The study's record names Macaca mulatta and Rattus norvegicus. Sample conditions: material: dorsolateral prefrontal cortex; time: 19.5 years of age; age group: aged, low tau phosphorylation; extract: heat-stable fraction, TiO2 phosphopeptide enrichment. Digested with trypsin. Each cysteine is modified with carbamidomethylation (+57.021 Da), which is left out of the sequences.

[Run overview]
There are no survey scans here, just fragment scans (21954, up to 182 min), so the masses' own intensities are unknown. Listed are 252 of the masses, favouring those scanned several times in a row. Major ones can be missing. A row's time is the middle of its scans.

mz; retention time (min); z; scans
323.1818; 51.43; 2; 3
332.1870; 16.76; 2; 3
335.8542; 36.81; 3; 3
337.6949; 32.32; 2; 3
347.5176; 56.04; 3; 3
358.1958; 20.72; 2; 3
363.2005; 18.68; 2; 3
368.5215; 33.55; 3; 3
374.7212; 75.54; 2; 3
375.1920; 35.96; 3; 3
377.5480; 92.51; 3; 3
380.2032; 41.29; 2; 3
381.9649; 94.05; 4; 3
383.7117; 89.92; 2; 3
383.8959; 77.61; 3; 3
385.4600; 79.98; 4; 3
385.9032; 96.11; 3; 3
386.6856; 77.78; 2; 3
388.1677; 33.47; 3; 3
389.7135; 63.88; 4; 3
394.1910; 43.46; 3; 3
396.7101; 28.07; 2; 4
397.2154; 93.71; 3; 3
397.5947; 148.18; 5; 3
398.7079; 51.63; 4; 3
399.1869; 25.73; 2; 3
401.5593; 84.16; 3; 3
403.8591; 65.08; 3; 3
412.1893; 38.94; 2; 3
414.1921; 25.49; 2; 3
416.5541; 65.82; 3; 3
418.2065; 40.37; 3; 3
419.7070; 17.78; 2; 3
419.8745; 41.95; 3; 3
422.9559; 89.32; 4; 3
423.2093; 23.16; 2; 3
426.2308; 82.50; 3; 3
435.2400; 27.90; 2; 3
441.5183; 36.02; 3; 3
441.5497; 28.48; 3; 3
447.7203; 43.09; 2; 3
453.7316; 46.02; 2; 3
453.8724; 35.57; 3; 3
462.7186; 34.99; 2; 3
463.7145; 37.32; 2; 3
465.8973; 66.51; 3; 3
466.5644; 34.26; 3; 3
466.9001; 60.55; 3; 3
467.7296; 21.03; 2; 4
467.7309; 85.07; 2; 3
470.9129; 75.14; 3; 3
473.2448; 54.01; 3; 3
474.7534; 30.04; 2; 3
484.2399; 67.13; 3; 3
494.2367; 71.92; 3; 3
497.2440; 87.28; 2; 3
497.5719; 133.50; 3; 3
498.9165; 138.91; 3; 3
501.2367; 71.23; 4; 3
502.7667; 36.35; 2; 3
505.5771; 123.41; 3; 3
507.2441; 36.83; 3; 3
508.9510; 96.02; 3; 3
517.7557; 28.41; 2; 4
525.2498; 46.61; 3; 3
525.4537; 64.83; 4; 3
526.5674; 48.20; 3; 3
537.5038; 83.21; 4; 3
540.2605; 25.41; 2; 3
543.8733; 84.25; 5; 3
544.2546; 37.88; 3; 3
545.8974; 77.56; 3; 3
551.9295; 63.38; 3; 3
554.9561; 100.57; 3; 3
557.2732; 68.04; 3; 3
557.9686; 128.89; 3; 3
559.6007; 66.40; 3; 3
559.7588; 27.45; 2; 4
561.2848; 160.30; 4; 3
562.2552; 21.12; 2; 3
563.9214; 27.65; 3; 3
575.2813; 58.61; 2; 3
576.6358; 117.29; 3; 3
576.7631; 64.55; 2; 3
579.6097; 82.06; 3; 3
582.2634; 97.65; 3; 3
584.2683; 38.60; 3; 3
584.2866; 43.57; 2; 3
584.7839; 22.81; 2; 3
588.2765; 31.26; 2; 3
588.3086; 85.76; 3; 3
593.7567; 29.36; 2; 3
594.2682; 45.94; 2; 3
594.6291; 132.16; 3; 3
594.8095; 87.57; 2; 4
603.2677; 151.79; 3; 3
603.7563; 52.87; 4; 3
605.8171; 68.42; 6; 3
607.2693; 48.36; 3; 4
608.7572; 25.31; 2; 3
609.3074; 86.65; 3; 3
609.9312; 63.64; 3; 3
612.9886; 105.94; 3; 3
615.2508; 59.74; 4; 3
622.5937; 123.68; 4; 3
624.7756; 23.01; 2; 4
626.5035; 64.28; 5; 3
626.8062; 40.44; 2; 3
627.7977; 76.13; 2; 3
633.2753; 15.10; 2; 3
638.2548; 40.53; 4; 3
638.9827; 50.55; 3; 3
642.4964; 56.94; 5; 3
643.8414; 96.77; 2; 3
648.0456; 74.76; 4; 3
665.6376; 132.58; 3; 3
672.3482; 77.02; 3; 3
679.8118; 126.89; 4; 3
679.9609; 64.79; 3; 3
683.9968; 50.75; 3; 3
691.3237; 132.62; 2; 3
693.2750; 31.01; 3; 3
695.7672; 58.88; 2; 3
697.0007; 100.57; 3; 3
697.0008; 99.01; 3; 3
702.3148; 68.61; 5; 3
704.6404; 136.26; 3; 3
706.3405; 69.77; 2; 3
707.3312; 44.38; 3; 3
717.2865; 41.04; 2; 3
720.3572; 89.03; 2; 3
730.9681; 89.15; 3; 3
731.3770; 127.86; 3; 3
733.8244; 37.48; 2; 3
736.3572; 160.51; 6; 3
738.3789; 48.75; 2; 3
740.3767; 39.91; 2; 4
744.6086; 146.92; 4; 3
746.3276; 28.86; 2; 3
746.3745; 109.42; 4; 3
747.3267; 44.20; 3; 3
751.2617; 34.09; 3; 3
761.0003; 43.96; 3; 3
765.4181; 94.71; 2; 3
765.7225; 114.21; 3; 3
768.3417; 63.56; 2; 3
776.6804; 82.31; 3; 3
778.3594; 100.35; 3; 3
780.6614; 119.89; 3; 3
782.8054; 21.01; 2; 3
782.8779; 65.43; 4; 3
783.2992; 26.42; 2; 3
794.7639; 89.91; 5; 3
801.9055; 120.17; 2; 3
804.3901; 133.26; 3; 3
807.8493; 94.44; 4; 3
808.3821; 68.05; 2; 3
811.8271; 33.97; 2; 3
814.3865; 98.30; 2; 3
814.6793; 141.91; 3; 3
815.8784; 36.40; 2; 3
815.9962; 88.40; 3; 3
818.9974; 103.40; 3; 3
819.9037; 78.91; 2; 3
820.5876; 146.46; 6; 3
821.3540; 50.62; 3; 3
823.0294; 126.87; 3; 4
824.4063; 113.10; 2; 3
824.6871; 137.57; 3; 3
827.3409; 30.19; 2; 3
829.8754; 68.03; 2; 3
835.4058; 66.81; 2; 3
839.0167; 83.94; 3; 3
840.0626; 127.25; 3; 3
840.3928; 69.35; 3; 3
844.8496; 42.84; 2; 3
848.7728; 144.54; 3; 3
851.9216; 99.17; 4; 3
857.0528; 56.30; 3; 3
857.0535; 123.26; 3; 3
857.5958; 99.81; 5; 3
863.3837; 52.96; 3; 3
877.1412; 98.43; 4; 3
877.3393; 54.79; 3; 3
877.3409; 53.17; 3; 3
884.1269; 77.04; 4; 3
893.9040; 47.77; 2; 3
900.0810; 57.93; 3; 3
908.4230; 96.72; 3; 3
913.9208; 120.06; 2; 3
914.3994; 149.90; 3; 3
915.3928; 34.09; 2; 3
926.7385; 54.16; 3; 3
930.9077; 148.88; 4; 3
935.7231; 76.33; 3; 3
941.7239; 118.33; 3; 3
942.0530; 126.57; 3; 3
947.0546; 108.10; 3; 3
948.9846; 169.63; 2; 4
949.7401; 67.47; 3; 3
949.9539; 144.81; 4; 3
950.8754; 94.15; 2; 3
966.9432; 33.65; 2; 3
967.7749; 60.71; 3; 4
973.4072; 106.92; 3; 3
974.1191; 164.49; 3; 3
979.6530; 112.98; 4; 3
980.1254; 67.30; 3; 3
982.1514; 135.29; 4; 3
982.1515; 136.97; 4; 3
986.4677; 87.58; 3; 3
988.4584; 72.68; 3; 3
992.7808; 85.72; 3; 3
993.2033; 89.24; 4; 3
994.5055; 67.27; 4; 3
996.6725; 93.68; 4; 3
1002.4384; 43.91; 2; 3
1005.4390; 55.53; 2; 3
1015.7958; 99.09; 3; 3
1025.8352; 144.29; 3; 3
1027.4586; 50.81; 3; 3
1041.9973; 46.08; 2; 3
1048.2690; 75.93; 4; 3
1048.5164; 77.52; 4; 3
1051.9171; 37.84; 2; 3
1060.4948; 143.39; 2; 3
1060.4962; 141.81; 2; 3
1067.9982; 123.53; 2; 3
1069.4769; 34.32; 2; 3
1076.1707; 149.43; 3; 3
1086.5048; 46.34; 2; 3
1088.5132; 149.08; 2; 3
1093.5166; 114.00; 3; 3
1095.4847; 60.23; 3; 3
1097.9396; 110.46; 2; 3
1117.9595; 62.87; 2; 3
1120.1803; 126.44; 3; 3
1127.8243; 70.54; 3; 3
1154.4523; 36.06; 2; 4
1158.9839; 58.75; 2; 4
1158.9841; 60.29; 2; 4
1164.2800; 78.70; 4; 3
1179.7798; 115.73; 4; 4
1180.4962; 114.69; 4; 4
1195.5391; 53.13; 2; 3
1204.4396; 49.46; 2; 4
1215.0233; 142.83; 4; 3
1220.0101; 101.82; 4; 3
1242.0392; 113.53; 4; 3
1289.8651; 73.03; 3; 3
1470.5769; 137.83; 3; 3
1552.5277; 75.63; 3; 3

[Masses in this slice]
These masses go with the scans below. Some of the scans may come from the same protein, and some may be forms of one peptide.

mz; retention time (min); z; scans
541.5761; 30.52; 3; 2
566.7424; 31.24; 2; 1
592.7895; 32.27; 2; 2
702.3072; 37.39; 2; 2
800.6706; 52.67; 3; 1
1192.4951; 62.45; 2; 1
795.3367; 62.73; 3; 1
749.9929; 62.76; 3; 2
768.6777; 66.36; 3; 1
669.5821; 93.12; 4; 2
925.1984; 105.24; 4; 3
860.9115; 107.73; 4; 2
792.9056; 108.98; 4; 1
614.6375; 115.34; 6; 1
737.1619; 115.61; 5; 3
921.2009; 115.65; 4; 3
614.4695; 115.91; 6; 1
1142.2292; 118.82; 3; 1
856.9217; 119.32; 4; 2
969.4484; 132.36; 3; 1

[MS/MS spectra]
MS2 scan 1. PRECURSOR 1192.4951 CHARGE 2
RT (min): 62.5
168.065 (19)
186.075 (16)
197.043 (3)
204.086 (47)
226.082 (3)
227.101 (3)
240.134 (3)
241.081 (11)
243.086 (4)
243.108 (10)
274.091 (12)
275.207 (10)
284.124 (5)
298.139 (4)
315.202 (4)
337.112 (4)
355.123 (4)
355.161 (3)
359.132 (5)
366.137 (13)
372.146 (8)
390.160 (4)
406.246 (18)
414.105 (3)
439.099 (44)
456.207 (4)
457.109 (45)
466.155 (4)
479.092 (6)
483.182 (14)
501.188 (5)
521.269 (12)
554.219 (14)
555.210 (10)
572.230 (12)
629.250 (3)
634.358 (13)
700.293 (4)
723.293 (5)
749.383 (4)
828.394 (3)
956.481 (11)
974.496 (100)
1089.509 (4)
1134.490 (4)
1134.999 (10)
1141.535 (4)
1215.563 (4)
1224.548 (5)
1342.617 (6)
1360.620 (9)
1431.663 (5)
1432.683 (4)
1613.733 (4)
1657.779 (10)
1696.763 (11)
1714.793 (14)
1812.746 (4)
Likeliest peptide: EENQAGPEATTS(+79.97)DPQDLDMKK
Confidence: 45%
Alternative assignments: EENQAGPEAT(+79.97)TSDPQDLDMKK (20%); EENQAGPEATT(+79.97)SDPQDLDMKK (20%)
Source protein: Paralemmin-1 (PALM, A0A1D5QN16)
Ions assigned, taking the likeliest candidate: 227.101 is internal PE; 241.081 is b2-H2O; 243.108 is internal NQ; 275.207 is y2; 284.124 is internal GPE; 298.139 is internal PEA; 355.123 is b3-H2O; 355.161 is internal AGPE; 406.246 is y3; 483.182 is b4-H2O; 501.188 is b4; 521.269 is y4; 554.219 is b5-H2O; 555.210 is b5-NH3; 572.230 is b5; 629.250 is b6; 634.358 is y5; 700.293 is internal PQDLDM; 749.383 is y6; 956.481 is y8-H2O; 974.496 is y8; 1089.509 is y9; 1360.620 is y12-H3PO4; 1431.663 is y13-H3PO4; 1657.779 is y15-H3PO4; 1714.793 is y16-H3PO4; 1812.746 is y16

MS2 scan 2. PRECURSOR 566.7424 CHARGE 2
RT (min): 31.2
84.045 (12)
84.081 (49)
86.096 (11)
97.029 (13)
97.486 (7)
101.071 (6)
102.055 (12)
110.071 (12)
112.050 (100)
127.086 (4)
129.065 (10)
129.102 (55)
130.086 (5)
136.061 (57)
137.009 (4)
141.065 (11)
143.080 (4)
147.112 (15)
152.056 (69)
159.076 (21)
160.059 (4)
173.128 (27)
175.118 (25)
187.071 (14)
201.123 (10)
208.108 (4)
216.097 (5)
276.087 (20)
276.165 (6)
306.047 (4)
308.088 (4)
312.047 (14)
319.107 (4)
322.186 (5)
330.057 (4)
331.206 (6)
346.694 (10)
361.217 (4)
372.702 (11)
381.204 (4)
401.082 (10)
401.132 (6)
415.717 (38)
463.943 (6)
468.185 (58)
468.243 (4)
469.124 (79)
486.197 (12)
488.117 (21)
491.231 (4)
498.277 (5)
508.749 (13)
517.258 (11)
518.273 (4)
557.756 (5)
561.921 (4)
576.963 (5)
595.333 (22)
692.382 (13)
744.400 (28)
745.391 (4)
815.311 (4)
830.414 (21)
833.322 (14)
Likeliest peptide: GESS(+79.97)PPHSVR
Confidence: 85%
Alternative assignments: nothing close
Source protein: Paternally-expressed gene 3 protein (EGK_11120, G7NNX9)
Ions assigned: 84.045 is imm(E-H2O); 102.055 is imm(E); 110.071 is imm(H); 159.076 is a2; 175.118 is y1; 187.071 is b2; 346.694 is y6^2+; 361.217 is y3; 381.204 is y7-H3PO4^2+; 498.277 is y4; 595.333 is y5; 692.382 is y6

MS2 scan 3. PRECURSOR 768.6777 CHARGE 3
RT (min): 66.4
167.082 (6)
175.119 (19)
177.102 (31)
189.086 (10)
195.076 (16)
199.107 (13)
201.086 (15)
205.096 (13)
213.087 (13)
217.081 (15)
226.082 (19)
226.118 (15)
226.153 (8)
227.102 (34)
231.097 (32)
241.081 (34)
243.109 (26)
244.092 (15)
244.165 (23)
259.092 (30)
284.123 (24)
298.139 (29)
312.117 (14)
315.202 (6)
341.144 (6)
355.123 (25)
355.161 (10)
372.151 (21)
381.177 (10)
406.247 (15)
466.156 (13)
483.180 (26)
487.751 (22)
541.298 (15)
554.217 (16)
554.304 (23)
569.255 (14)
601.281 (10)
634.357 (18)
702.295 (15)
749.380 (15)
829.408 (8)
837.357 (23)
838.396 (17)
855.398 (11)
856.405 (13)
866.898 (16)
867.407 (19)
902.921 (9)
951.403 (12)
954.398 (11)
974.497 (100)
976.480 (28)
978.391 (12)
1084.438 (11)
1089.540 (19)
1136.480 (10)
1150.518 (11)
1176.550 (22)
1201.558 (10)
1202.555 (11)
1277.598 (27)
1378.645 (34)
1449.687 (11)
Likeliest peptide: EENQAGPEATTSDPQDLDMKK
Confidence: 90%
Alternative assignments: nothing close
Source protein: Paralemmin-1 (PALM, A0A1D5QN16)
Ions assigned: 189.086 is internal TS; 199.107 is internal PE-CO; 201.086 is internal EA; 213.087 is internal DP; 226.082 is internal EN-H2O; 226.118 is internal PQ; 227.102 is internal PE; 231.097 is a2; 241.081 is b2-H2O; 243.109 is internal NQ; 244.092 is internal EN; 259.092 is b2; 284.123 is internal GPE; 298.139 is internal PEA; 341.144 is internal DPQ; 355.123 is b3-H2O; 355.161 is internal AGPE; 372.151 is internal ENQ; 406.247 is y3; 483.180 is b4-H2O; 487.751 is y8^2+; 554.217 is b5-H2O; 569.255 is internal PQDLD; 634.357 is y5; 749.380 is y6; 838.396 is y15^2+; 866.898 is y16^2+; 867.407 is y16^2+ 13C; 974.497 is y8; 1176.550 is y10; 1277.598 is y11; 1378.645 is y12; 1449.687 is y13

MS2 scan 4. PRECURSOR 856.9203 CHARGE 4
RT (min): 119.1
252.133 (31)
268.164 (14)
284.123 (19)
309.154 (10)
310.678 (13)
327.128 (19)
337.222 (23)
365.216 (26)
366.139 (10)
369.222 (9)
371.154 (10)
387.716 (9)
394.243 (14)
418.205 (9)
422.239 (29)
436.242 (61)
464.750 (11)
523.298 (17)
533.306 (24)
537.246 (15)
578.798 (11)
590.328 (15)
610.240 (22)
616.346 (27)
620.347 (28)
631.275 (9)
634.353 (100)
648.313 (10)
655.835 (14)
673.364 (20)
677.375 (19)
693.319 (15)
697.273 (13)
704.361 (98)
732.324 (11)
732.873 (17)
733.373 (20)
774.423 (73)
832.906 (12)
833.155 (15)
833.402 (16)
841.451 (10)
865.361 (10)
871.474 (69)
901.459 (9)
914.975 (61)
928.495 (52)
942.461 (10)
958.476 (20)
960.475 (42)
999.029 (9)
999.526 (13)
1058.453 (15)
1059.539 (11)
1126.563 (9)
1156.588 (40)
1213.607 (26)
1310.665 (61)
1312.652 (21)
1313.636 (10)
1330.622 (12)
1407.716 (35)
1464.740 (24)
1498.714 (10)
Likeliest peptide: VVS(+79.97)PPATPDNPADSPAPGPLGPPGPMGPPGPPGPPR
Confidence: 90%
Alternative assignments: nothing close
Source protein: SH3-containing GRB2-like protein 3-interacting protein 1 (SGIP1, F7HM60)
Ions assigned: 252.133 is internal PGP; 268.164 is b3-H3PO4; 284.123 is internal PAD; 309.154 is internal GPPG; 310.678 is y6^2+; 327.128 is internal PDN; 365.216 is b4-H3PO4; 366.139 is b3; 369.222 is y3; 371.154 is internal PADS; 387.716 is y8^2+; 422.239 is internal PGPLG; 436.242 is y9^2+; 464.750 is y10^2+; 523.298 is y5; 533.306 is b6-H3PO4; 537.246 is internal PPGPMG; 578.798 is y12^2+; 610.240 is internal PDNPAD; 620.347 is y6; 631.275 is b6; 634.353 is b7-H3PO4; 655.835 is y14^2+; 677.375 is y7; 704.361 is y15^2+; 732.324 is b7; 732.873 is y16^2+; 733.373 is y16^2+ 13C; 774.423 is y8; 871.474 is y9; 914.975 is y20^2+; 928.495 is y10; 960.475 is b10-H3PO4; 999.029 is y22^2+; 999.526 is y22^2+ 13C; 1058.453 is b10; 1059.539 is y11; 1126.563 is y25-H2O^2+; 1156.588 is y12; 1213.607 is y13; 1310.665 is y14; 1330.622 is b14-H3PO4; 1407.716 is y15; 1464.740 is y16; 1498.714 is b16-H3PO4

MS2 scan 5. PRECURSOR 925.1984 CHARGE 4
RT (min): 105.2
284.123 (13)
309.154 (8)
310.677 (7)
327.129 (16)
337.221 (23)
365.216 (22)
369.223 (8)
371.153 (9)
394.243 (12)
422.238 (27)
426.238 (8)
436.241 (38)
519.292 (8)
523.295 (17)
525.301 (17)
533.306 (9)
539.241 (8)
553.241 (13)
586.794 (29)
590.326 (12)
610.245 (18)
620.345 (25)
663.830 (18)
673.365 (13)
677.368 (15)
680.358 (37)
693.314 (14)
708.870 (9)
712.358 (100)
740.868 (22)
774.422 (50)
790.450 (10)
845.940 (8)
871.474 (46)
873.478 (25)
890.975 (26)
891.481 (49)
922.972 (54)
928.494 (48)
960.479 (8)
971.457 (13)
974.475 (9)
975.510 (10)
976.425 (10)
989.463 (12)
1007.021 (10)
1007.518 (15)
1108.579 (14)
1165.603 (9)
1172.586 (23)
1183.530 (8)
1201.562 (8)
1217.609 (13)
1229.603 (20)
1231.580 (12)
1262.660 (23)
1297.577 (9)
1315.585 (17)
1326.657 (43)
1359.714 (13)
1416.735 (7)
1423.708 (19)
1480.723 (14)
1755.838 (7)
Compared with scan 4, the neutral mass is about 273.11 Da heavier. The peaks in common include that scan's y5, y6, y6^2+, y7, y8, y9, y9^2+ and y10.
Likeliest peptide: EKVVS(+79.97)PPATPDNPADSPAPGPLGPPGPM(+15.99)GPPGPPGPPR
Confidence: 98%
Alternative assignments: nothing close
Source protein: SH3-containing GRB2-like protein 3-interacting protein 1 (SGIP1, F7HM60)
Ions assigned: 284.123 is internal PAD; 309.154 is internal GPPG; 310.677 is y6^2+; 327.129 is internal PDN; 365.216 is internal PGPL; 369.223 is y3; 371.153 is internal PADS; 422.238 is internal PGPLG; 436.241 is y9^2+; 519.292 is internal PGPLGP; 523.295 is y5; 525.301 is b5-H3PO4; 533.306 is internal PAPGPL; 539.241 is internal PADSPA; 553.241 is internal PPGPM(+15.99)G; 586.794 is y12^2+; 610.245 is internal PDNPAD; 620.345 is y6; 663.830 is y14^2+; 677.368 is y7; 680.358 is y15-CH4SO^2+; 708.870 is y16-CH4SO^2+; 712.358 is y15^2+; 740.868 is y16^2+; 774.422 is y8; 845.940 is y18^2+; 871.474 is y9; 890.975 is y20-CH4SO^2+; 891.481 is b9-H3PO4; 922.972 is y20^2+; 928.494 is y10; 971.457 is b9-H2O; 989.463 is b9; 1007.021 is y22^2+; 1007.518 is y22^2+ 13C; 1108.579 is y12-CH4SO; 1165.603 is y13-CH4SO; 1172.586 is y12; 1183.530 is b11-H2O; 1217.609 is b12-H3PO4; 1229.603 is y13; 1262.660 is y14-CH4SO; 1297.577 is b12-H2O; 1315.585 is b12; 1326.657 is y14; 1359.714 is y15-CH4SO; 1416.735 is y16-CH4SO; 1423.708 is y15; 1480.723 is y16; 1755.838 is b18-H3PO4

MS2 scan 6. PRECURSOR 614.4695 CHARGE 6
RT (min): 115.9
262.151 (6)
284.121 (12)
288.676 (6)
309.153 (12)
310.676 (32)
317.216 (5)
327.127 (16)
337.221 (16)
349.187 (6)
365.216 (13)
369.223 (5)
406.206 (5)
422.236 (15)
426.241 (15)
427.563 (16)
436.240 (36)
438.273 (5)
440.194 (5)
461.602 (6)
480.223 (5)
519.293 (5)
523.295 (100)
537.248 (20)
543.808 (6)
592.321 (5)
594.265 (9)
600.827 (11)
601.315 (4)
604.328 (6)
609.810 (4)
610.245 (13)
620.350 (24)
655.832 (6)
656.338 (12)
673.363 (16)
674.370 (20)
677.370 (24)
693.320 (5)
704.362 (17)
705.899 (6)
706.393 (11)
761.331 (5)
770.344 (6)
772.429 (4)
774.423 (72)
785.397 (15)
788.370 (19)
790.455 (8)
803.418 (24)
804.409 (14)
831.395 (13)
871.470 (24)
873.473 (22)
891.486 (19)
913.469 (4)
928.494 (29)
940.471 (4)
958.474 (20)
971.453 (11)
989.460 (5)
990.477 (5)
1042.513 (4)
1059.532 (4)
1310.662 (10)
Compared with scan 5, this peptide measures about 15.99 Da lighter. Recurring here: that scan's y5, y6, y6^2+, y7, y8, y9, y9^2+ and y10. Moved by the same mass, divided by the ion's charge: that scan's y14 to 1310.662, y14^2+ to 655.832, y15^2+ to 704.362.
Likeliest peptide: EKVVS(+79.97)PPATPDNPADSPAPGPLGPPGPMGPPGPPGPPR
Confidence: 85%
Alternative assignments: nothing close
Source protein: SH3-containing GRB2-like protein 3-interacting protein 1 (SGIP1, F7HM60)
Ions assigned: 262.151 is y5^2+; 284.121 is internal PAD; 309.153 is internal GPPG; 310.676 is y6^2+; 327.127 is internal PDN; 349.187 is internal PPGP; 365.216 is internal PGPL; 369.223 is y3; 406.206 is internal PGPPG; 422.236 is internal PGPLG; 426.241 is y4; 436.240 is y9^2+; 438.273 is b4-H2O; 440.194 is internal PGPMG; 480.223 is internal PPGPM; 519.293 is internal PGPLGP; 523.295 is y5; 537.248 is internal PPGPMG; 610.245 is internal PDNPAD; 620.350 is y6; 655.832 is y14^2+; 677.370 is y7; 704.362 is y15^2+; 774.423 is y8; 871.470 is y9; 891.486 is b9-H3PO4; 928.494 is y10; 971.453 is b9-H2O; 989.460 is b9; 1042.513 is y11-NH3; 1059.532 is y11; 1310.662 is y14

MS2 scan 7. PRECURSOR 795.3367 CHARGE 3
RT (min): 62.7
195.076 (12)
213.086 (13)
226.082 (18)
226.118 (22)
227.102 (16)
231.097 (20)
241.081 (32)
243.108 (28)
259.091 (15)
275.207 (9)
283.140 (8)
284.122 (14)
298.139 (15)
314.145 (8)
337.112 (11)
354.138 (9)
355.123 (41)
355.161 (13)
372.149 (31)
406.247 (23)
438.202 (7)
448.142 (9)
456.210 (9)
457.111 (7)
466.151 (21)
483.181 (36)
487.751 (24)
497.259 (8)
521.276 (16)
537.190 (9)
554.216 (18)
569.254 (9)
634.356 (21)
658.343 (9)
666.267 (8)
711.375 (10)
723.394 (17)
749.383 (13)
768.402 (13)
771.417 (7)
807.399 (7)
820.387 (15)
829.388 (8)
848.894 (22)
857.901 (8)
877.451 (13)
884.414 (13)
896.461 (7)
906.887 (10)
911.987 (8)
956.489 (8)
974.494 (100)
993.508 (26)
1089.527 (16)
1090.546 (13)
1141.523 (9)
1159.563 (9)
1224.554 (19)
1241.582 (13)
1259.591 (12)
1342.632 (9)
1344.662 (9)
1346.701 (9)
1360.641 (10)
Relative to scan 3, this peptide measures about 79.98 Da heavier. Shared peaks include scan 3's b2, y3, y5, y6, y8 and y8^2+. Shifted by that mass, divided by the ion's charge: that scan's y16^2+ to 906.887.
Likeliest peptide: EENQAGPEATTS(+79.97)DPQDLDMKK
Confidence: 60%
Alternative assignments: EENQAGPEATT(+79.97)SDPQDLDMKK (30%); EENQAGPEAT(+79.97)TSDPQDLDMKK (5%)
Source protein: Paralemmin-1 (PALM, A0A1D5QN16)
Ions assigned, taking the likeliest candidate: 213.086 is internal DP; 226.118 is internal PQ; 227.102 is internal PE; 231.097 is a2; 241.081 is b2-H2O; 243.108 is internal NQ; 259.091 is b2; 275.207 is y2; 284.122 is internal GPE; 298.139 is internal PEA; 314.145 is internal NQA; 354.138 is internal ENQ-H2O; 355.123 is b3-H2O; 355.161 is internal AGPE; 372.149 is internal ENQ; 406.247 is y3; 483.181 is b4-H2O; 487.751 is y8^2+; 521.276 is y4; 554.216 is b5-H2O; 569.254 is internal PQDLD; 634.356 is y5; 749.383 is y6; 829.388 is y15-H3PO4^2+; 857.901 is y16-H3PO4^2+; 906.887 is y16^2+; 956.489 is y8-H2O; 974.494 is y8; 1089.527 is y9; 1259.591 is y11-H3PO4; 1360.641 is y12-H3PO4

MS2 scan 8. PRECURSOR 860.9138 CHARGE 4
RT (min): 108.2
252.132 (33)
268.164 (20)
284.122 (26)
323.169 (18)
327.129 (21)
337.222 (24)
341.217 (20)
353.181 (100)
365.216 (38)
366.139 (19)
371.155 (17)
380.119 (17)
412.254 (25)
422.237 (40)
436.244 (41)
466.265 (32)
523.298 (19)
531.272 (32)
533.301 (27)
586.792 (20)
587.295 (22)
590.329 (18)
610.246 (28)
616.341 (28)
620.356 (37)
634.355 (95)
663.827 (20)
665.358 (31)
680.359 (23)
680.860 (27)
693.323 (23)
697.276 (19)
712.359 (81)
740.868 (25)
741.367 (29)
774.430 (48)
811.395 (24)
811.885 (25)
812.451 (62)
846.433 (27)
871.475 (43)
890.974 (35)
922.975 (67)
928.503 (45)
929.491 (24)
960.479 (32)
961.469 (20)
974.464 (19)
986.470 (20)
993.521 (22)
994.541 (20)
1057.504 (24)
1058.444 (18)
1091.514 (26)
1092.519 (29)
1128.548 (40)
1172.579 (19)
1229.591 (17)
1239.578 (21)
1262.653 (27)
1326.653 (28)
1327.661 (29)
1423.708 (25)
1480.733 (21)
Compared with scan 4, this peptide measures about 15.97 Da heavier. Recurring here: scan 4's b3, b10, y5, y6, y8, y9, y9^2+ and y10. Moved by the same mass, divided by the ion's charge: scan 4's y12 to 1172.579, y12^2+ to 586.792, y13 to 1229.591, y14 to 1326.653, y14^2+ to 663.827.
Likeliest peptide: VVS(+79.97)PPATPDNPADSPAPGPLGPPGPM(+15.99)GPPGPPGPPR
Confidence: 98%
Alternative assignments: nothing close
Source protein: SH3-containing GRB2-like protein 3-interacting protein 1 (SGIP1, F7HM60)
Ions assigned: 252.132 is internal PGP; 268.164 is b3-H3PO4; 284.122 is internal PAD; 323.169 is internal PAPG; 327.129 is internal PDN; 353.181 is internal SPAP; 365.216 is b4-H3PO4; 366.139 is b3; 371.155 is internal PADS; 422.237 is internal PGPLG; 436.244 is y9^2+; 523.298 is y5; 533.301 is b6-H3PO4; 586.792 is y12^2+; 587.295 is y12^2+ 13C; 610.246 is internal PDNPAD; 620.356 is y6; 634.355 is b7-H3PO4; 663.827 is y14^2+; 680.359 is y15-CH4SO^2+; 680.860 is y15-CH4SO^2+ 13C; 712.359 is y15^2+; 740.868 is y16^2+; 741.367 is y16^2+ 13C; 774.430 is y8; 846.433 is b9-H3PO4; 871.475 is y9; 890.974 is y20-CH4SO^2+; 922.975 is y20^2+; 928.503 is y10; 960.479 is b10-H3PO4; 1058.444 is b10; 1128.548 is b12-H3PO4; 1172.579 is y12; 1229.591 is y13; 1262.653 is y14-CH4SO; 1326.653 is y14; 1327.661 is y14 13C; 1423.708 is y15; 1480.733 is y16

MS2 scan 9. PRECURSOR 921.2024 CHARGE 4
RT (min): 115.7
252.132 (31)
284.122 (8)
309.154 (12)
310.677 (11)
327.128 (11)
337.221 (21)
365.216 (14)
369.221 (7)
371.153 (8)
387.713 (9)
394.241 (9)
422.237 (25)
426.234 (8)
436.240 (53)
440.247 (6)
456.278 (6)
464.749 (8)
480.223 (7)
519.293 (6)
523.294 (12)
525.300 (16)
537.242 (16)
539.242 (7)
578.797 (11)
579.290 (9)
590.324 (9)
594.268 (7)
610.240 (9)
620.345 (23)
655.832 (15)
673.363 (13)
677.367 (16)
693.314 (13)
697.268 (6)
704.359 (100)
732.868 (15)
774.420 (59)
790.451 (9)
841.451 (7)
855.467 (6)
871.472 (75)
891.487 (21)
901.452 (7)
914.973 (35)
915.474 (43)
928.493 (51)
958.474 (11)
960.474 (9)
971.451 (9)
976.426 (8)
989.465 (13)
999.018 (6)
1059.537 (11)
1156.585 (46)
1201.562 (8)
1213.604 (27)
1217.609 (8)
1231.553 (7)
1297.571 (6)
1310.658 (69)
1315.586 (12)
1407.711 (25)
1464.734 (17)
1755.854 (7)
The same neutral mass as scan 6, in a different charge state and at about the same time. The peaks in common include scan 6's y8, y9, y9^2+, y10, y11, y14, y14^2+ and y15^2+.
Likeliest peptide: EKVVS(+79.97)PPATPDNPADSPAPGPLGPPGPMGPPGPPGPPR
Confidence: 98%
Alternative assignments: nothing close
Source protein: SH3-containing GRB2-like protein 3-interacting protein 1 (SGIP1, F7HM60)
Ions assigned: 252.132 is internal PGP; 284.122 is internal PAD; 309.154 is internal GPPG; 310.677 is y6^2+; 327.128 is internal PDN; 365.216 is internal PGPL; 369.221 is y3; 371.153 is internal PADS; 387.713 is y8^2+; 422.237 is internal PGPLG; 436.240 is y9^2+; 456.278 is b4; 464.749 is y10^2+; 480.223 is internal PPGPM; 523.294 is y5; 525.300 is b5-H3PO4; 537.242 is internal PPGPMG; 539.242 is internal PADSPA; 578.797 is y12^2+; 610.240 is internal PDNPAD; 620.345 is y6; 655.832 is y14^2+; 677.367 is y7; 704.359 is y15^2+; 732.868 is y16^2+; 774.420 is y8; 871.472 is y9; 891.487 is b9-H3PO4; 914.973 is y20^2+; 915.474 is y20^2+ 13C; 928.493 is y10; 971.451 is b9-H2O; 989.465 is b9; 999.018 is y22^2+; 1059.537 is y11; 1156.585 is y12; 1213.604 is y13; 1217.609 is b12-H3PO4; 1297.571 is b12-H2O; 1310.658 is y14; 1315.586 is b12; 1407.711 is y15; 1464.734 is y16; 1755.854 is b18-H3PO4

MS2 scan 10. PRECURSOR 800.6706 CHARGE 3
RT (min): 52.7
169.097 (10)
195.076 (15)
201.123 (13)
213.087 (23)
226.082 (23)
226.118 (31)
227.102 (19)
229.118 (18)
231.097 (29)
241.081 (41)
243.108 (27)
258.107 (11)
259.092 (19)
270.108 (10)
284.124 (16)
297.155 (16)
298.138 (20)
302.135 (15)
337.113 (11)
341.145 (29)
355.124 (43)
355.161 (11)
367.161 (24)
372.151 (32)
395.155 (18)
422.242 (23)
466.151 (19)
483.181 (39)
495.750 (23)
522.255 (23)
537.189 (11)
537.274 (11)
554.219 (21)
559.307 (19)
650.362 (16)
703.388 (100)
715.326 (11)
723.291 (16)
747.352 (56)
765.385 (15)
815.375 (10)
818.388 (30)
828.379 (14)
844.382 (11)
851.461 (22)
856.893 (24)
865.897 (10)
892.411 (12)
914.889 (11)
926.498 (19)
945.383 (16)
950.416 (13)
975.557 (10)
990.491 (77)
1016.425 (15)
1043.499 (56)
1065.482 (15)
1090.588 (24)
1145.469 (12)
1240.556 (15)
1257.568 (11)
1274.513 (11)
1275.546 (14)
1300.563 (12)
Likeliest peptide: EENQAGPEATTS(+79.97)DPQDLDM(+15.99)KK
Confidence: 45%
Alternative assignments: EENQAGPEATT(+79.97)SDPQDLDM(+15.99)KK (25%); EENQAGPEAT(+79.97)TSDPQDLDM(+15.99)KK (20%)
Source protein: Paralemmin-1 (PALM, A0A1D5QN16)
Ions assigned, taking the likeliest candidate: 226.118 is internal AGP; 231.097 is a2; 241.081 is b2-H2O; 259.092 is b2; 284.124 is internal GPE; 298.138 is internal PEA; 302.135 is internal EAT; 341.145 is internal DPQ; 355.124 is b3-H2O; 355.161 is internal AGPE; 372.151 is internal ENQ; 422.242 is y3; 483.181 is b4-H2O; 495.750 is y8^2+; 537.274 is y4; 554.219 is b5-H2O; 650.362 is y5; 765.385 is y6; 865.897 is y16-H3PO4^2+; 914.889 is y16^2+; 926.498 is y8-CH4SO; 950.416 is y17^2+; 990.491 is y8

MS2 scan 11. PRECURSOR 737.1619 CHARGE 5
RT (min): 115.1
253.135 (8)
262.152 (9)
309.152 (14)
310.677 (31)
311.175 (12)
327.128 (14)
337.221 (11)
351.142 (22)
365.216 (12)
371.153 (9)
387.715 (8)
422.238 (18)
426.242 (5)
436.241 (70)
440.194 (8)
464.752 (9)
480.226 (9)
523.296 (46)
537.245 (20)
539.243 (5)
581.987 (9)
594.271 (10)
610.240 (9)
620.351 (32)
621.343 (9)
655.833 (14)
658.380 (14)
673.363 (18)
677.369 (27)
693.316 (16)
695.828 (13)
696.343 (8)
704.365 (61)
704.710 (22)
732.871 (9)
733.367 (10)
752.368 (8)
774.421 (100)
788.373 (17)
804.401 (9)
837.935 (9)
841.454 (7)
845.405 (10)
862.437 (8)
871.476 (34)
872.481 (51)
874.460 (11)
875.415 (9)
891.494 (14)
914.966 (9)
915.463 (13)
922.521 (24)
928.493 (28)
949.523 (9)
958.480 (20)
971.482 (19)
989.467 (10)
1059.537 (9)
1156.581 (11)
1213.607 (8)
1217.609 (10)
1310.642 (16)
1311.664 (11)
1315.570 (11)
Same neutral mass as scan 6, in a different charge state. Shared peaks include scan 6's y8, y9, y9^2+, y10, y11, y14, y14^2+ and y15^2+.
Likeliest peptide: EKVVS(+79.97)PPATPDNPADSPAPGPLGPPGPMGPPGPPGPPR
Confidence: 85%
Alternative assignments: EKVVSPPAT(+79.97)PDNPADSPAPGPLGPPGPMGPPGPPGPPR (5%)
Source protein: SH3-containing GRB2-like protein 3-interacting protein 1 (SGIP1, F7HM60)
Ions assigned, taking the likeliest candidate: 262.152 is y5^2+; 309.152 is internal GPPG; 310.677 is y6^2+; 327.128 is internal PDN; 365.216 is internal PGPL; 371.153 is internal PADS; 387.715 is y8^2+; 422.238 is internal PGPLG; 426.242 is y4; 436.241 is y9^2+; 440.194 is internal PGPMG; 464.752 is y10^2+; 480.226 is internal PPGPM; 523.296 is y5; 537.245 is internal PPGPMG; 539.243 is internal PADSPA; 610.240 is internal PDNPAD; 620.351 is y6; 655.833 is y14^2+; 677.369 is y7; 704.365 is y15^2+; 732.871 is y16^2+; 733.367 is y16^2+ 13C; 774.421 is y8; 837.935 is y18^2+; 871.476 is y9; 891.494 is b9-H3PO4; 914.966 is y20^2+; 915.463 is y20^2+ 13C; 928.493 is y10; 989.467 is b9; 1059.537 is y11; 1156.581 is y12; 1213.607 is y13; 1217.609 is b12-H3PO4; 1310.642 is y14; 1315.570 is b12

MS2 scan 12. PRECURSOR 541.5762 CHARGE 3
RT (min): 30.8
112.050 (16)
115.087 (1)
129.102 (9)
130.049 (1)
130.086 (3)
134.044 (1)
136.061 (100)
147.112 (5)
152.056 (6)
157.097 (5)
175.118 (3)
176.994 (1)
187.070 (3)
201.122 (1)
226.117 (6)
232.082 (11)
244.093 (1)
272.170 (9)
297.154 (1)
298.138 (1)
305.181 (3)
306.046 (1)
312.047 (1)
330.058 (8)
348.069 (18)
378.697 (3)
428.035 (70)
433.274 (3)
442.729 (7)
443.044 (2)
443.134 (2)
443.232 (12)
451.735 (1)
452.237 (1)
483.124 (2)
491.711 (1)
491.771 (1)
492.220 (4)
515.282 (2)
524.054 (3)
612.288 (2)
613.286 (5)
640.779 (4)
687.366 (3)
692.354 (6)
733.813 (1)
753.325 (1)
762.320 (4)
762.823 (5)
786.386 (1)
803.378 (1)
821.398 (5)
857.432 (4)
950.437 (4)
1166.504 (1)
Likeliest peptide: VGGEGGSEEEGSDKSAK
Confidence: 40%
Alternative assignments: nothing close
Ions assigned: 129.102 is a2; 130.086 is y1-NH3; 147.112 is y1; 157.097 is b2; 201.122 is y2-NH3; 305.181 is y3; 433.274 is y4; 640.779 is y13^2+; 692.354 is y7; 733.813 is y15^2+; 753.325 is y16-H2O^2+; 762.320 is y16^2+; 762.823 is y16^2+ 13C; 803.378 is y8-H2O; 821.398 is y8; 950.437 is y9; 1166.504 is y11

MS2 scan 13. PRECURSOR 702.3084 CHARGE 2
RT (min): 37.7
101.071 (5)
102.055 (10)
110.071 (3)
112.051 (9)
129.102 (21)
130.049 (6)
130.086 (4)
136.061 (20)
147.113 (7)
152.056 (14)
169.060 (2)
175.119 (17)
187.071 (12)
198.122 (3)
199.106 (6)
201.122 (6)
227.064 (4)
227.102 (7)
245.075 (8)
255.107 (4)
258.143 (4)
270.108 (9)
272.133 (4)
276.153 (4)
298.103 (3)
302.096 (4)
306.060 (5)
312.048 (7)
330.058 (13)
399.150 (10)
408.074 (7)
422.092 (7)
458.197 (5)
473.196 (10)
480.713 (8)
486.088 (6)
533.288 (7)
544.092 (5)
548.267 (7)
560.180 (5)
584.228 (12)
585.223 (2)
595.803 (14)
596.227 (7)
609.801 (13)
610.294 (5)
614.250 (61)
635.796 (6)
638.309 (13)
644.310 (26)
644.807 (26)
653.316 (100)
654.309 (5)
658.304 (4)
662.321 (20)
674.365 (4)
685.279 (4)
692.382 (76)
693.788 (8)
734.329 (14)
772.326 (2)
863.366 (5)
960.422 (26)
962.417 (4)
Compared with scan 2, this peptide measures about 271.13 Da heavier. The peaks in common include that scan's y1 and y6. Shifted by that mass: that scan's b2 to 458.197 (b4 here).
Likeliest peptide: DRGESS(+79.97)PPHSVR
Confidence: 85%
Alternative assignments: nothing close
Source protein: Paternally-expressed gene 3 protein (EGK_11120, G7NNX9)
Ions assigned: 102.055 is imm(E); 110.071 is imm(H); 175.119 is y1; 255.107 is b2-NH3; 272.133 is b2; 458.197 is b4; 595.803 is y11-H3PO4^2+; 614.250 is b6-H3PO4; 635.796 is y11-H2O^2+; 653.316 is parent-H3PO4^2+; 674.365 is y6-H2O; 692.382 is y6; 693.788 is parent-NH3^2+
Probable co-eluting peptide: EDEGEPGDEGQPEGEGSQEK [z=3] - 147.113 is y1; 245.075 is b2; 548.267 is y5; 560.180 is b5; 734.329 is y7; 960.422 is y9

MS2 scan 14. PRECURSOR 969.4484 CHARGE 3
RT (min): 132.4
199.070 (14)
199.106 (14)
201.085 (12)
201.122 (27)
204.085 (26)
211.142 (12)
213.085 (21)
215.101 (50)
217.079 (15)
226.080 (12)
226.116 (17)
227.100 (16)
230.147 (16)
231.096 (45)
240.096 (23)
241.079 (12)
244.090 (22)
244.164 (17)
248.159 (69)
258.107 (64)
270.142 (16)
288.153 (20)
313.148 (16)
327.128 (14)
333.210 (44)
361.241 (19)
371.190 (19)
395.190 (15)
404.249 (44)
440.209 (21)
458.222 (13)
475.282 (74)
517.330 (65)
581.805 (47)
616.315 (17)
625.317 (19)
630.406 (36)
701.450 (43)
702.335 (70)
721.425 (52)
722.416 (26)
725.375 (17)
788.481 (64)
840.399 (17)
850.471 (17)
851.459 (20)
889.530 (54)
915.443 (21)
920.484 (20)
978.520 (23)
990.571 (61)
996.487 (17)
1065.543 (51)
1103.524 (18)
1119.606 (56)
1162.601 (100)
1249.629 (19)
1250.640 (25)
Likeliest peptide: TSSLS(+79.97)PGLNTSNGDGSETETTSAILASVK at M+2
Confidence: 20%
Alternative assignments: T(+79.97)SSLSPGLN(+0.98)TSNGDGSETETTSAILASVK at M+1 (15%); TSS(+79.97)LSPGLNTSNGDGSETETTSAILASVK at M+2 (10%); T(+79.97)SSLSPGLNTSN(+0.98)GDGSETETTSAILASVK at M+1 (10%)
Source protein: Catenin delta 2 (CTNND2, F7F975), if the peptide is right
Ions assigned, taking the likeliest candidate: 258.107 is b3-H2O; 270.142 is internal SSL-H2O; 288.153 is internal SSL; 333.210 is y3; 371.190 is b4-H2O; 404.249 is y4; 458.222 is b5-H3PO4; 517.330 is y5; 630.406 is y6; 701.450 is y7; 725.375 is b8-H3PO4; 788.481 is y8; 889.530 is y9; 990.571 is y10; 1119.606 is y11

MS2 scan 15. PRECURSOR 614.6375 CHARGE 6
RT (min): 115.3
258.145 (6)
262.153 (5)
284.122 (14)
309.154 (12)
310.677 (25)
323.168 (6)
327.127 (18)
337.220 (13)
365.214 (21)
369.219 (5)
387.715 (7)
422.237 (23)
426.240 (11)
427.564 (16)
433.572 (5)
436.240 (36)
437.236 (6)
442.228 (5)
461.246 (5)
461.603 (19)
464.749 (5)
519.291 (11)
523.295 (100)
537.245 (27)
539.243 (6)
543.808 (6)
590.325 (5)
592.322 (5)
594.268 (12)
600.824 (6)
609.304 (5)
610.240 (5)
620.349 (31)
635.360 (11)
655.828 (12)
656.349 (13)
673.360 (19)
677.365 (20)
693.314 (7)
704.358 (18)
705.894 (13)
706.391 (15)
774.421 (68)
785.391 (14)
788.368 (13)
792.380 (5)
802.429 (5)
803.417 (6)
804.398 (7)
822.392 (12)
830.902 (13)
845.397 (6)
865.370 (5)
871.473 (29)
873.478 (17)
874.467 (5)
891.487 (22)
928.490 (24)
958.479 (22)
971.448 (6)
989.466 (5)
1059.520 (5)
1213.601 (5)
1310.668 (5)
Likeliest peptide: EKVVS(+79.97)PPATPDNPADSPAPGPLGPPGPMGPPGPPGPPR at M+1
Confidence: 85%
Alternative assignments: nothing close
Source protein: SH3-containing GRB2-like protein 3-interacting protein 1 (SGIP1, F7HM60)
Ions assigned: 258.145 is b2; 262.153 is y5^2+; 284.122 is internal PAD; 309.154 is internal GPPG; 310.677 is y6^2+; 323.168 is internal PAPG; 327.127 is internal PDN; 365.214 is internal PGPL; 369.219 is y3; 387.715 is y8^2+; 422.237 is internal PGPLG; 426.240 is y4; 436.240 is y9^2+; 464.749 is y10^2+; 519.291 is internal PGPLGP; 523.295 is y5; 537.245 is internal PPGPMG; 539.243 is internal PADSPA; 609.304 is b12-H3PO4^2+; 610.240 is internal PDNPAD; 620.349 is y6; 655.828 is y14^2+; 677.365 is y7; 704.358 is y15^2+; 774.421 is y8; 871.473 is y9; 891.487 is b9-H3PO4; 928.490 is y10; 971.448 is b9-H2O; 989.466 is b9; 1059.520 is y11; 1213.601 is y13; 1310.668 is y14

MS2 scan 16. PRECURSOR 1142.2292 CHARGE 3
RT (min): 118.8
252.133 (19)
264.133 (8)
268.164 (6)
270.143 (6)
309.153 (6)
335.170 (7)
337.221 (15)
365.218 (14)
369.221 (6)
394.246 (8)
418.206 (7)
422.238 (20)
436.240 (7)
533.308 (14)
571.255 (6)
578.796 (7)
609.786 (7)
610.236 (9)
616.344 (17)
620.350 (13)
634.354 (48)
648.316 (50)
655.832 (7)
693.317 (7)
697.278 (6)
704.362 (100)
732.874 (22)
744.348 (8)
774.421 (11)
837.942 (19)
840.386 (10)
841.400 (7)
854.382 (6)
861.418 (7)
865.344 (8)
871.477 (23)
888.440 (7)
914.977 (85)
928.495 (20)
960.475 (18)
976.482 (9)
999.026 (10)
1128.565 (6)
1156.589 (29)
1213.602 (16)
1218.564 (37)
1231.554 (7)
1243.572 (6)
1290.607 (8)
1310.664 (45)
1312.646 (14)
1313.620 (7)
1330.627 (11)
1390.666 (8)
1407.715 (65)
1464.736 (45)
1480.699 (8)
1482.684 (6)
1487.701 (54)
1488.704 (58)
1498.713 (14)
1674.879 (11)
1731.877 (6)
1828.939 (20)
Same neutral mass as scan 4, in a different charge state and at about the same time. Recurring here: scan 4's y14, y14^2+, y15, y15^2+, y16, y16^2+, y20^2+ and y22^2+.
Likeliest peptide: VVS(+79.97)PPATPDNPADSPAPGPLGPPGPMGPPGPPGPPR
Confidence: 75%
Alternative assignments: VVSPPAT(+79.97)PDNPADSPAPGPLGPPGPMGPPGPPGPPR (10%)
Source protein: SH3-containing GRB2-like protein 3-interacting protein 1 (SGIP1, F7HM60)
Ions assigned, taking the likeliest candidate: 252.133 is internal PGP; 268.164 is b3-H3PO4; 270.143 is internal PAT; 309.153 is internal GPPG; 365.218 is b4-H3PO4; 369.221 is y3; 422.238 is internal PGPLG; 436.240 is y9^2+; 533.308 is b6-H3PO4; 578.796 is y12^2+; 620.350 is y6; 634.354 is b7-H3PO4; 655.832 is y14^2+; 704.362 is y15^2+; 732.874 is y16^2+; 774.421 is y8; 837.942 is y18^2+; 871.477 is y9; 914.977 is y20^2+; 928.495 is y10; 960.475 is b10-H3PO4; 999.026 is y22^2+; 1128.565 is b12-H3PO4; 1156.589 is y12; 1213.602 is y13; 1243.572 is b13-H3PO4; 1310.664 is y14; 1330.627 is b14-H3PO4; 1390.666 is y15-NH3; 1407.715 is y15; 1464.736 is y16; 1498.713 is b16-H3PO4; 1674.879 is y18; 1731.877 is y19; 1828.939 is y20

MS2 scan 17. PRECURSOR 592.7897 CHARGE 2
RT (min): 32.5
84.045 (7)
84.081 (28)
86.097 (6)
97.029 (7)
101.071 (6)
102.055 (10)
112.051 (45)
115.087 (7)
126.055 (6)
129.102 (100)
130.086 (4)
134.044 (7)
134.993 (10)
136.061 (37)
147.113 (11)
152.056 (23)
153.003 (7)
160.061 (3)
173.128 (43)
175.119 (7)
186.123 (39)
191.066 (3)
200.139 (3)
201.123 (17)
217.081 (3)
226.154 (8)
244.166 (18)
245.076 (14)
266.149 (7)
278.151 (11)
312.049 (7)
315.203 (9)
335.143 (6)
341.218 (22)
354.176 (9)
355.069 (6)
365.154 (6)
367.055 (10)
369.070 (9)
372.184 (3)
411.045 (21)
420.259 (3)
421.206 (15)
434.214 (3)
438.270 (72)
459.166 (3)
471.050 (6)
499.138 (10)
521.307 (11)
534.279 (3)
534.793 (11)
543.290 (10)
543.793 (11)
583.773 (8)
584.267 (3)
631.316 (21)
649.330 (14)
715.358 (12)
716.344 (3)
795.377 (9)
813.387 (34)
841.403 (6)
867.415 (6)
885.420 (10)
Likeliest peptide: EGGKPPT(+79.97)PPPK
Confidence: 99%
Alternative assignments: nothing close
Source protein: Pleckstrin-like proteiny domain-containing family O member 2 (EGK_17587, G7MXT8)
Ions assigned: 84.045 is imm(E-H2O); 84.081 is imm(K-NH3); 102.055 is a1; 129.102 is y1-H2O; 130.086 is y1-NH3; 147.113 is y1; 226.154 is y2-H2O; 244.166 is y2; 341.218 is y3; 354.176 is b4-H2O; 365.154 is b7-H2O^2+; 372.184 is b4; 420.259 is y4-H2O; 438.270 is y4; 521.307 is y5-H3PO4; 543.793 is parent-H3PO4^2+; 583.773 is parent-H2O^2+; 584.267 is parent-NH3^2+; 649.330 is b7-H3PO4; 716.344 is y6; 795.377 is y7-H2O; 813.387 is y7

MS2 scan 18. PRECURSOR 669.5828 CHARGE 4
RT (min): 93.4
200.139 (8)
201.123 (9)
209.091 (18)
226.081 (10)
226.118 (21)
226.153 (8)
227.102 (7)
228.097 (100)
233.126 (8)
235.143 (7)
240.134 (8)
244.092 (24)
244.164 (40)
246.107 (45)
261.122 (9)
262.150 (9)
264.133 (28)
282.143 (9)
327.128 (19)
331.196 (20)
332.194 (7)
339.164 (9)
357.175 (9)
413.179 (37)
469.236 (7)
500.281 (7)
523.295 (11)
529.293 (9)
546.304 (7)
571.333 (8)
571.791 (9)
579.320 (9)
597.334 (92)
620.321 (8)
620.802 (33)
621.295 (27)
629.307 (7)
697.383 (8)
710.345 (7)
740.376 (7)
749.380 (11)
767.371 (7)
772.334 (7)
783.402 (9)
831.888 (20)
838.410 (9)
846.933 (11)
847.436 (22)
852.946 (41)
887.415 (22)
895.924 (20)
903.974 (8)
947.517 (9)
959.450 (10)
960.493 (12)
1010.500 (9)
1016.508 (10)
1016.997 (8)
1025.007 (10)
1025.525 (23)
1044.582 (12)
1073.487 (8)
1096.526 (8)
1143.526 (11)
Likeliest peptide: SSAIGIENIQEVQEKRES(+79.97)PPAGQK
Confidence: 90%
Alternative assignments: nothing close
Source protein: RAP1 GTPase activating protein (RAP1GAP, A0A5F7ZVV4)
Ions assigned: 226.118 is internal PAG; 228.097 is b3-H2O; 246.107 is b3; 332.194 is y3; 339.164 is internal IEN-H2O; 357.175 is internal IEN; 500.281 is y5; 529.293 is b6; 597.334 is y6; 767.371 is y13^2+; 831.888 is y14^2+; 846.933 is y15-H3PO4^2+; 847.436 is y15-H3PO4^2+ 13C; 887.415 is y15-NH3^2+; 895.924 is y15^2+; 960.493 is y17-H3PO4^2+; 1025.007 is y18-H3PO4^2+

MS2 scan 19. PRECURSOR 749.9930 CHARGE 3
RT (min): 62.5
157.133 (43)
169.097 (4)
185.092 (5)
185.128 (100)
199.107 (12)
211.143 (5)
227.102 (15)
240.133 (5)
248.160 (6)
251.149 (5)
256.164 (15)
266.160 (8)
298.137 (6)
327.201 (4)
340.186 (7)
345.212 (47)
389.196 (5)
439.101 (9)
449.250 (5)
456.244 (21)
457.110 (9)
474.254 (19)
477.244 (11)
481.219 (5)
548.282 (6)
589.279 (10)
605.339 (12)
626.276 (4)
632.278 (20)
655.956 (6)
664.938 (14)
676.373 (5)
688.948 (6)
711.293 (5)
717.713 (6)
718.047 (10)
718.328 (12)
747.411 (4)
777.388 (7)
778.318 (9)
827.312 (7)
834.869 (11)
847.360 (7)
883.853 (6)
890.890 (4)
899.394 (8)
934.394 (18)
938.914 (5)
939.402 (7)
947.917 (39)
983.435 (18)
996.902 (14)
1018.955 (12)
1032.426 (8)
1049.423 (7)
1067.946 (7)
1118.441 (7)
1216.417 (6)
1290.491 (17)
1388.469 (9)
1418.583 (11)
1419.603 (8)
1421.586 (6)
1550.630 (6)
Likeliest peptide: IAAPELHKGDS(+79.97)DSEEDEPTK
Confidence: 99%
Alternative assignments: nothing close
Source protein: Proline rich mitotic checkpoint control factor (PRCC, A0A5F7ZA46)
Ions assigned: 157.133 is a2; 169.097 is internal AP; 185.128 is b2; 199.107 is internal PT; 227.102 is internal PE; 240.133 is internal AAP; 248.160 is y2; 251.149 is internal LH; 256.164 is b3; 266.160 is internal HK; 298.137 is internal APE; 327.201 is y3-H2O; 340.186 is internal PEL; 345.212 is y3; 456.244 is y4-H2O; 474.254 is y4; 477.244 is internal PELH; 589.279 is y5; 605.339 is internal PELHK; 664.938 is y17^3+; 718.328 is y6; 778.318 is y14-H3PO4^2+; 827.312 is y14^2+; 834.869 is y15-H3PO4^2+; 847.360 is y7; 883.853 is y15^2+; 899.394 is y16-H3PO4^2+; 934.394 is y8; 947.917 is y17-H3PO4^2+; 983.435 is y18-H3PO4^2+; 996.902 is y17^2+; 1018.955 is y19-H3PO4^2+; 1032.426 is y18^2+; 1049.423 is y9; 1067.946 is y19^2+; 1118.441 is y10-H3PO4; 1216.417 is y10; 1290.491 is y12-H3PO4; 1388.469 is y12; 1418.583 is y13-H3PO4

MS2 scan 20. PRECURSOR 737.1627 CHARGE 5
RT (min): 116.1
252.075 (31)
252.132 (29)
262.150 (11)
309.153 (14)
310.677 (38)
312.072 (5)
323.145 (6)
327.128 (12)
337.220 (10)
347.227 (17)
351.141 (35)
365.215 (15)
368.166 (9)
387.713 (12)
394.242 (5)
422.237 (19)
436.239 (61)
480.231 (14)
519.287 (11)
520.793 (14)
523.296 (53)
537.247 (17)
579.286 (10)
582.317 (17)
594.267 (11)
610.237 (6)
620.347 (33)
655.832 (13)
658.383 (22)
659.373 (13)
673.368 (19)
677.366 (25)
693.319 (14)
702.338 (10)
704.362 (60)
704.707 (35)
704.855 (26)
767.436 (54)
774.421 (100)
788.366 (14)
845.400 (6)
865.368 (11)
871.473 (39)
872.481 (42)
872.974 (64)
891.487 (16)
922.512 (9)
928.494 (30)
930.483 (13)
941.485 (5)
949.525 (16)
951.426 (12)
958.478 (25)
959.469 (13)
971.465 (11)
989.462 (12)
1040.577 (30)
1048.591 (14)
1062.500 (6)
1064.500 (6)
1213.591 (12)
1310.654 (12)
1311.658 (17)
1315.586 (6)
The same neutral mass as scan 9, at another charge and at about the same time. The peaks in common include that scan's y8, y8^2+, y9, y9^2+, y10, y14, y14^2+ and y15^2+.
Likeliest peptide: EKVVS(+79.97)PPATPDNPADSPAPGPLGPPGPMGPPGPPGPPR
Confidence: 85%
Alternative assignments: nothing close
Source protein: SH3-containing GRB2-like protein 3-interacting protein 1 (SGIP1, F7HM60)
Ions assigned: 252.132 is internal PGP; 262.150 is y5^2+; 309.153 is internal GPPG; 310.677 is y6^2+; 327.128 is internal PDN; 365.215 is internal PGPL; 387.713 is y8^2+; 422.237 is internal PGPLG; 436.239 is y9^2+; 519.287 is internal PGPLGP; 523.296 is y5; 537.247 is internal PPGPMG; 620.347 is y6; 655.832 is y14^2+; 677.366 is y7; 704.362 is y15^2+; 774.421 is y8; 871.473 is y9; 872.481 is y9 13C; 891.487 is b9-H3PO4; 928.494 is y10; 989.462 is b9; 1310.654 is y14; 1311.658 is y14 13C; 1315.586 is b12

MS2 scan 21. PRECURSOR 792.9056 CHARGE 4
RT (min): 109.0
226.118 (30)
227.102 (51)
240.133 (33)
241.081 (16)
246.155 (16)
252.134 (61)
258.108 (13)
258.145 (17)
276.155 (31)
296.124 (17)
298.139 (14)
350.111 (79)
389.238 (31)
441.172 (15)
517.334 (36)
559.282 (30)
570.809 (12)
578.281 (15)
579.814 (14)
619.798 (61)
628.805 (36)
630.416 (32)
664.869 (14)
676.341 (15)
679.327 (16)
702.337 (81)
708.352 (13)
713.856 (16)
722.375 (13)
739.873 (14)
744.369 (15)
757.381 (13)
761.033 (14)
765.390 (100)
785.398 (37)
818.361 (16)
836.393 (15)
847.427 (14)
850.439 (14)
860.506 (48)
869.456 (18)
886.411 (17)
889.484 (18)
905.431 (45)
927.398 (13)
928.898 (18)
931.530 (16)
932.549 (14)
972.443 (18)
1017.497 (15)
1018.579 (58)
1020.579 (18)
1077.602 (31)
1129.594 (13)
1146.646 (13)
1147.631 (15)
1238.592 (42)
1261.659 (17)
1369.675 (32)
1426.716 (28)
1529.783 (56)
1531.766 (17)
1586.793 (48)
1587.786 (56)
Likeliest peptide: NVPATPPRTGS(+79.97)PLTIGPGNDQSATEIKIEK
Confidence: 60%
Alternative assignments: NVPAT(+79.97)PPRTGSPLTIGPGNDQSATEIKIEK (25%)
Source protein: SH3-containing GRB2-like protein 3-interacting protein 1 (SGIP1, F7HM60)
Ions assigned, taking the likeliest candidate: 258.145 is y2-H2O; 276.155 is y2; 389.238 is y3; 517.334 is y4; 630.416 is y5; 708.352 is y13-NH3^2+; 765.390 is y14^2+; 785.398 is y15-NH3^2+; 850.439 is y16^2+; 860.506 is y7; 931.530 is y8; 1018.579 is y9; 1129.594 is y10-NH3; 1146.646 is y10; 1261.659 is y11; 1529.783 is y14; 1586.793 is y15; 1587.786 is y15 13C

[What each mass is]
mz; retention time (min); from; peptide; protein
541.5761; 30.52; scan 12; VGGEGGSEEEGSDKSAK (only a guess); -
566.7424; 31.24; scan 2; GESS(+79.97)PPHSVR; Paternally-expressed gene 3 protein (G7NNX9)
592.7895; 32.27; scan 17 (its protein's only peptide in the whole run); EGGKPPT(+79.97)PPPK; Pleckstrin-like proteiny domain-containing family O member 2 (G7MXT8) (rests on one peptide)
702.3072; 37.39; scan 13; DRGESS(+79.97)PPHSVR; Paternally-expressed gene 3 protein (G7NNX9)
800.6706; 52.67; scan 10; EENQAGPEATTS(+79.97)DPQDLDM(+15.99)KK (site uncertain); PALM
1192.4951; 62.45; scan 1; EENQAGPEATTS(+79.97)DPQDLDMKK (site uncertain); PALM
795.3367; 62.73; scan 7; EENQAGPEATTS(+79.97)DPQDLDMKK (site uncertain); PALM
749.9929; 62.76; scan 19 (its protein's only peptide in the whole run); IAAPELHKGDS(+79.97)DSEEDEPTK; PRCC (rests on one peptide)
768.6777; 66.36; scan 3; EENQAGPEATTSDPQDLDMKK; PALM
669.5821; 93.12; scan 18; SSAIGIENIQEVQEKRES(+79.97)PPAGQK; RAP1GAP
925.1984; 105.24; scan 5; EKVVS(+79.97)PPATPDNPADSPAPGPLGPPGPM(+15.99)GPPGPPGPPR; SGIP1
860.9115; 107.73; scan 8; VVS(+79.97)PPATPDNPADSPAPGPLGPPGPM(+15.99)GPPGPPGPPR; SGIP1
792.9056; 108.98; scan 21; NVPATPPRTGS(+79.97)PLTIGPGNDQSATEIKIEK (site uncertain); SGIP1
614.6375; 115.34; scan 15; EKVVS(+79.97)PPATPDNPADSPAPGPLGPPGPMGPPGPPGPPR at M+1; SGIP1
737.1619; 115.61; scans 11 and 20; EKVVS(+79.97)PPATPDNPADSPAPGPLGPPGPMGPPGPPGPPR; SGIP1
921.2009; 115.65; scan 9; EKVVS(+79.97)PPATPDNPADSPAPGPLGPPGPMGPPGPPGPPR; SGIP1
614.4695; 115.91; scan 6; EKVVS(+79.97)PPATPDNPADSPAPGPLGPPGPMGPPGPPGPPR; SGIP1
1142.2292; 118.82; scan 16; VVS(+79.97)PPATPDNPADSPAPGPLGPPGPMGPPGPPGPPR (site uncertain); SGIP1
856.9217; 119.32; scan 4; VVS(+79.97)PPATPDNPADSPAPGPLGPPGPMGPPGPPGPPR; SGIP1
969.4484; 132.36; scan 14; TSSLS(+79.97)PGLNTSNGDGSETETTSAILASVK at M+2 (only a guess); CTNND2, if the peptide is right

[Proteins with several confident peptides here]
- Scans 2 and 13: 2 peptides of Paternally-expressed gene 3 protein (EGK_11120, G7NNX9). These scans cover residues 145-156 of its 1476 residues.
- Scans 4, 5, 6, 8, 9, 11, 15, 16, 20 and 21: 3 peptides of SH3-containing GRB2-like protein 3-interacting protein 1 (SGIP1, F7HM60). These scans cover residues 255-284 and 331-368 of its 828 residues.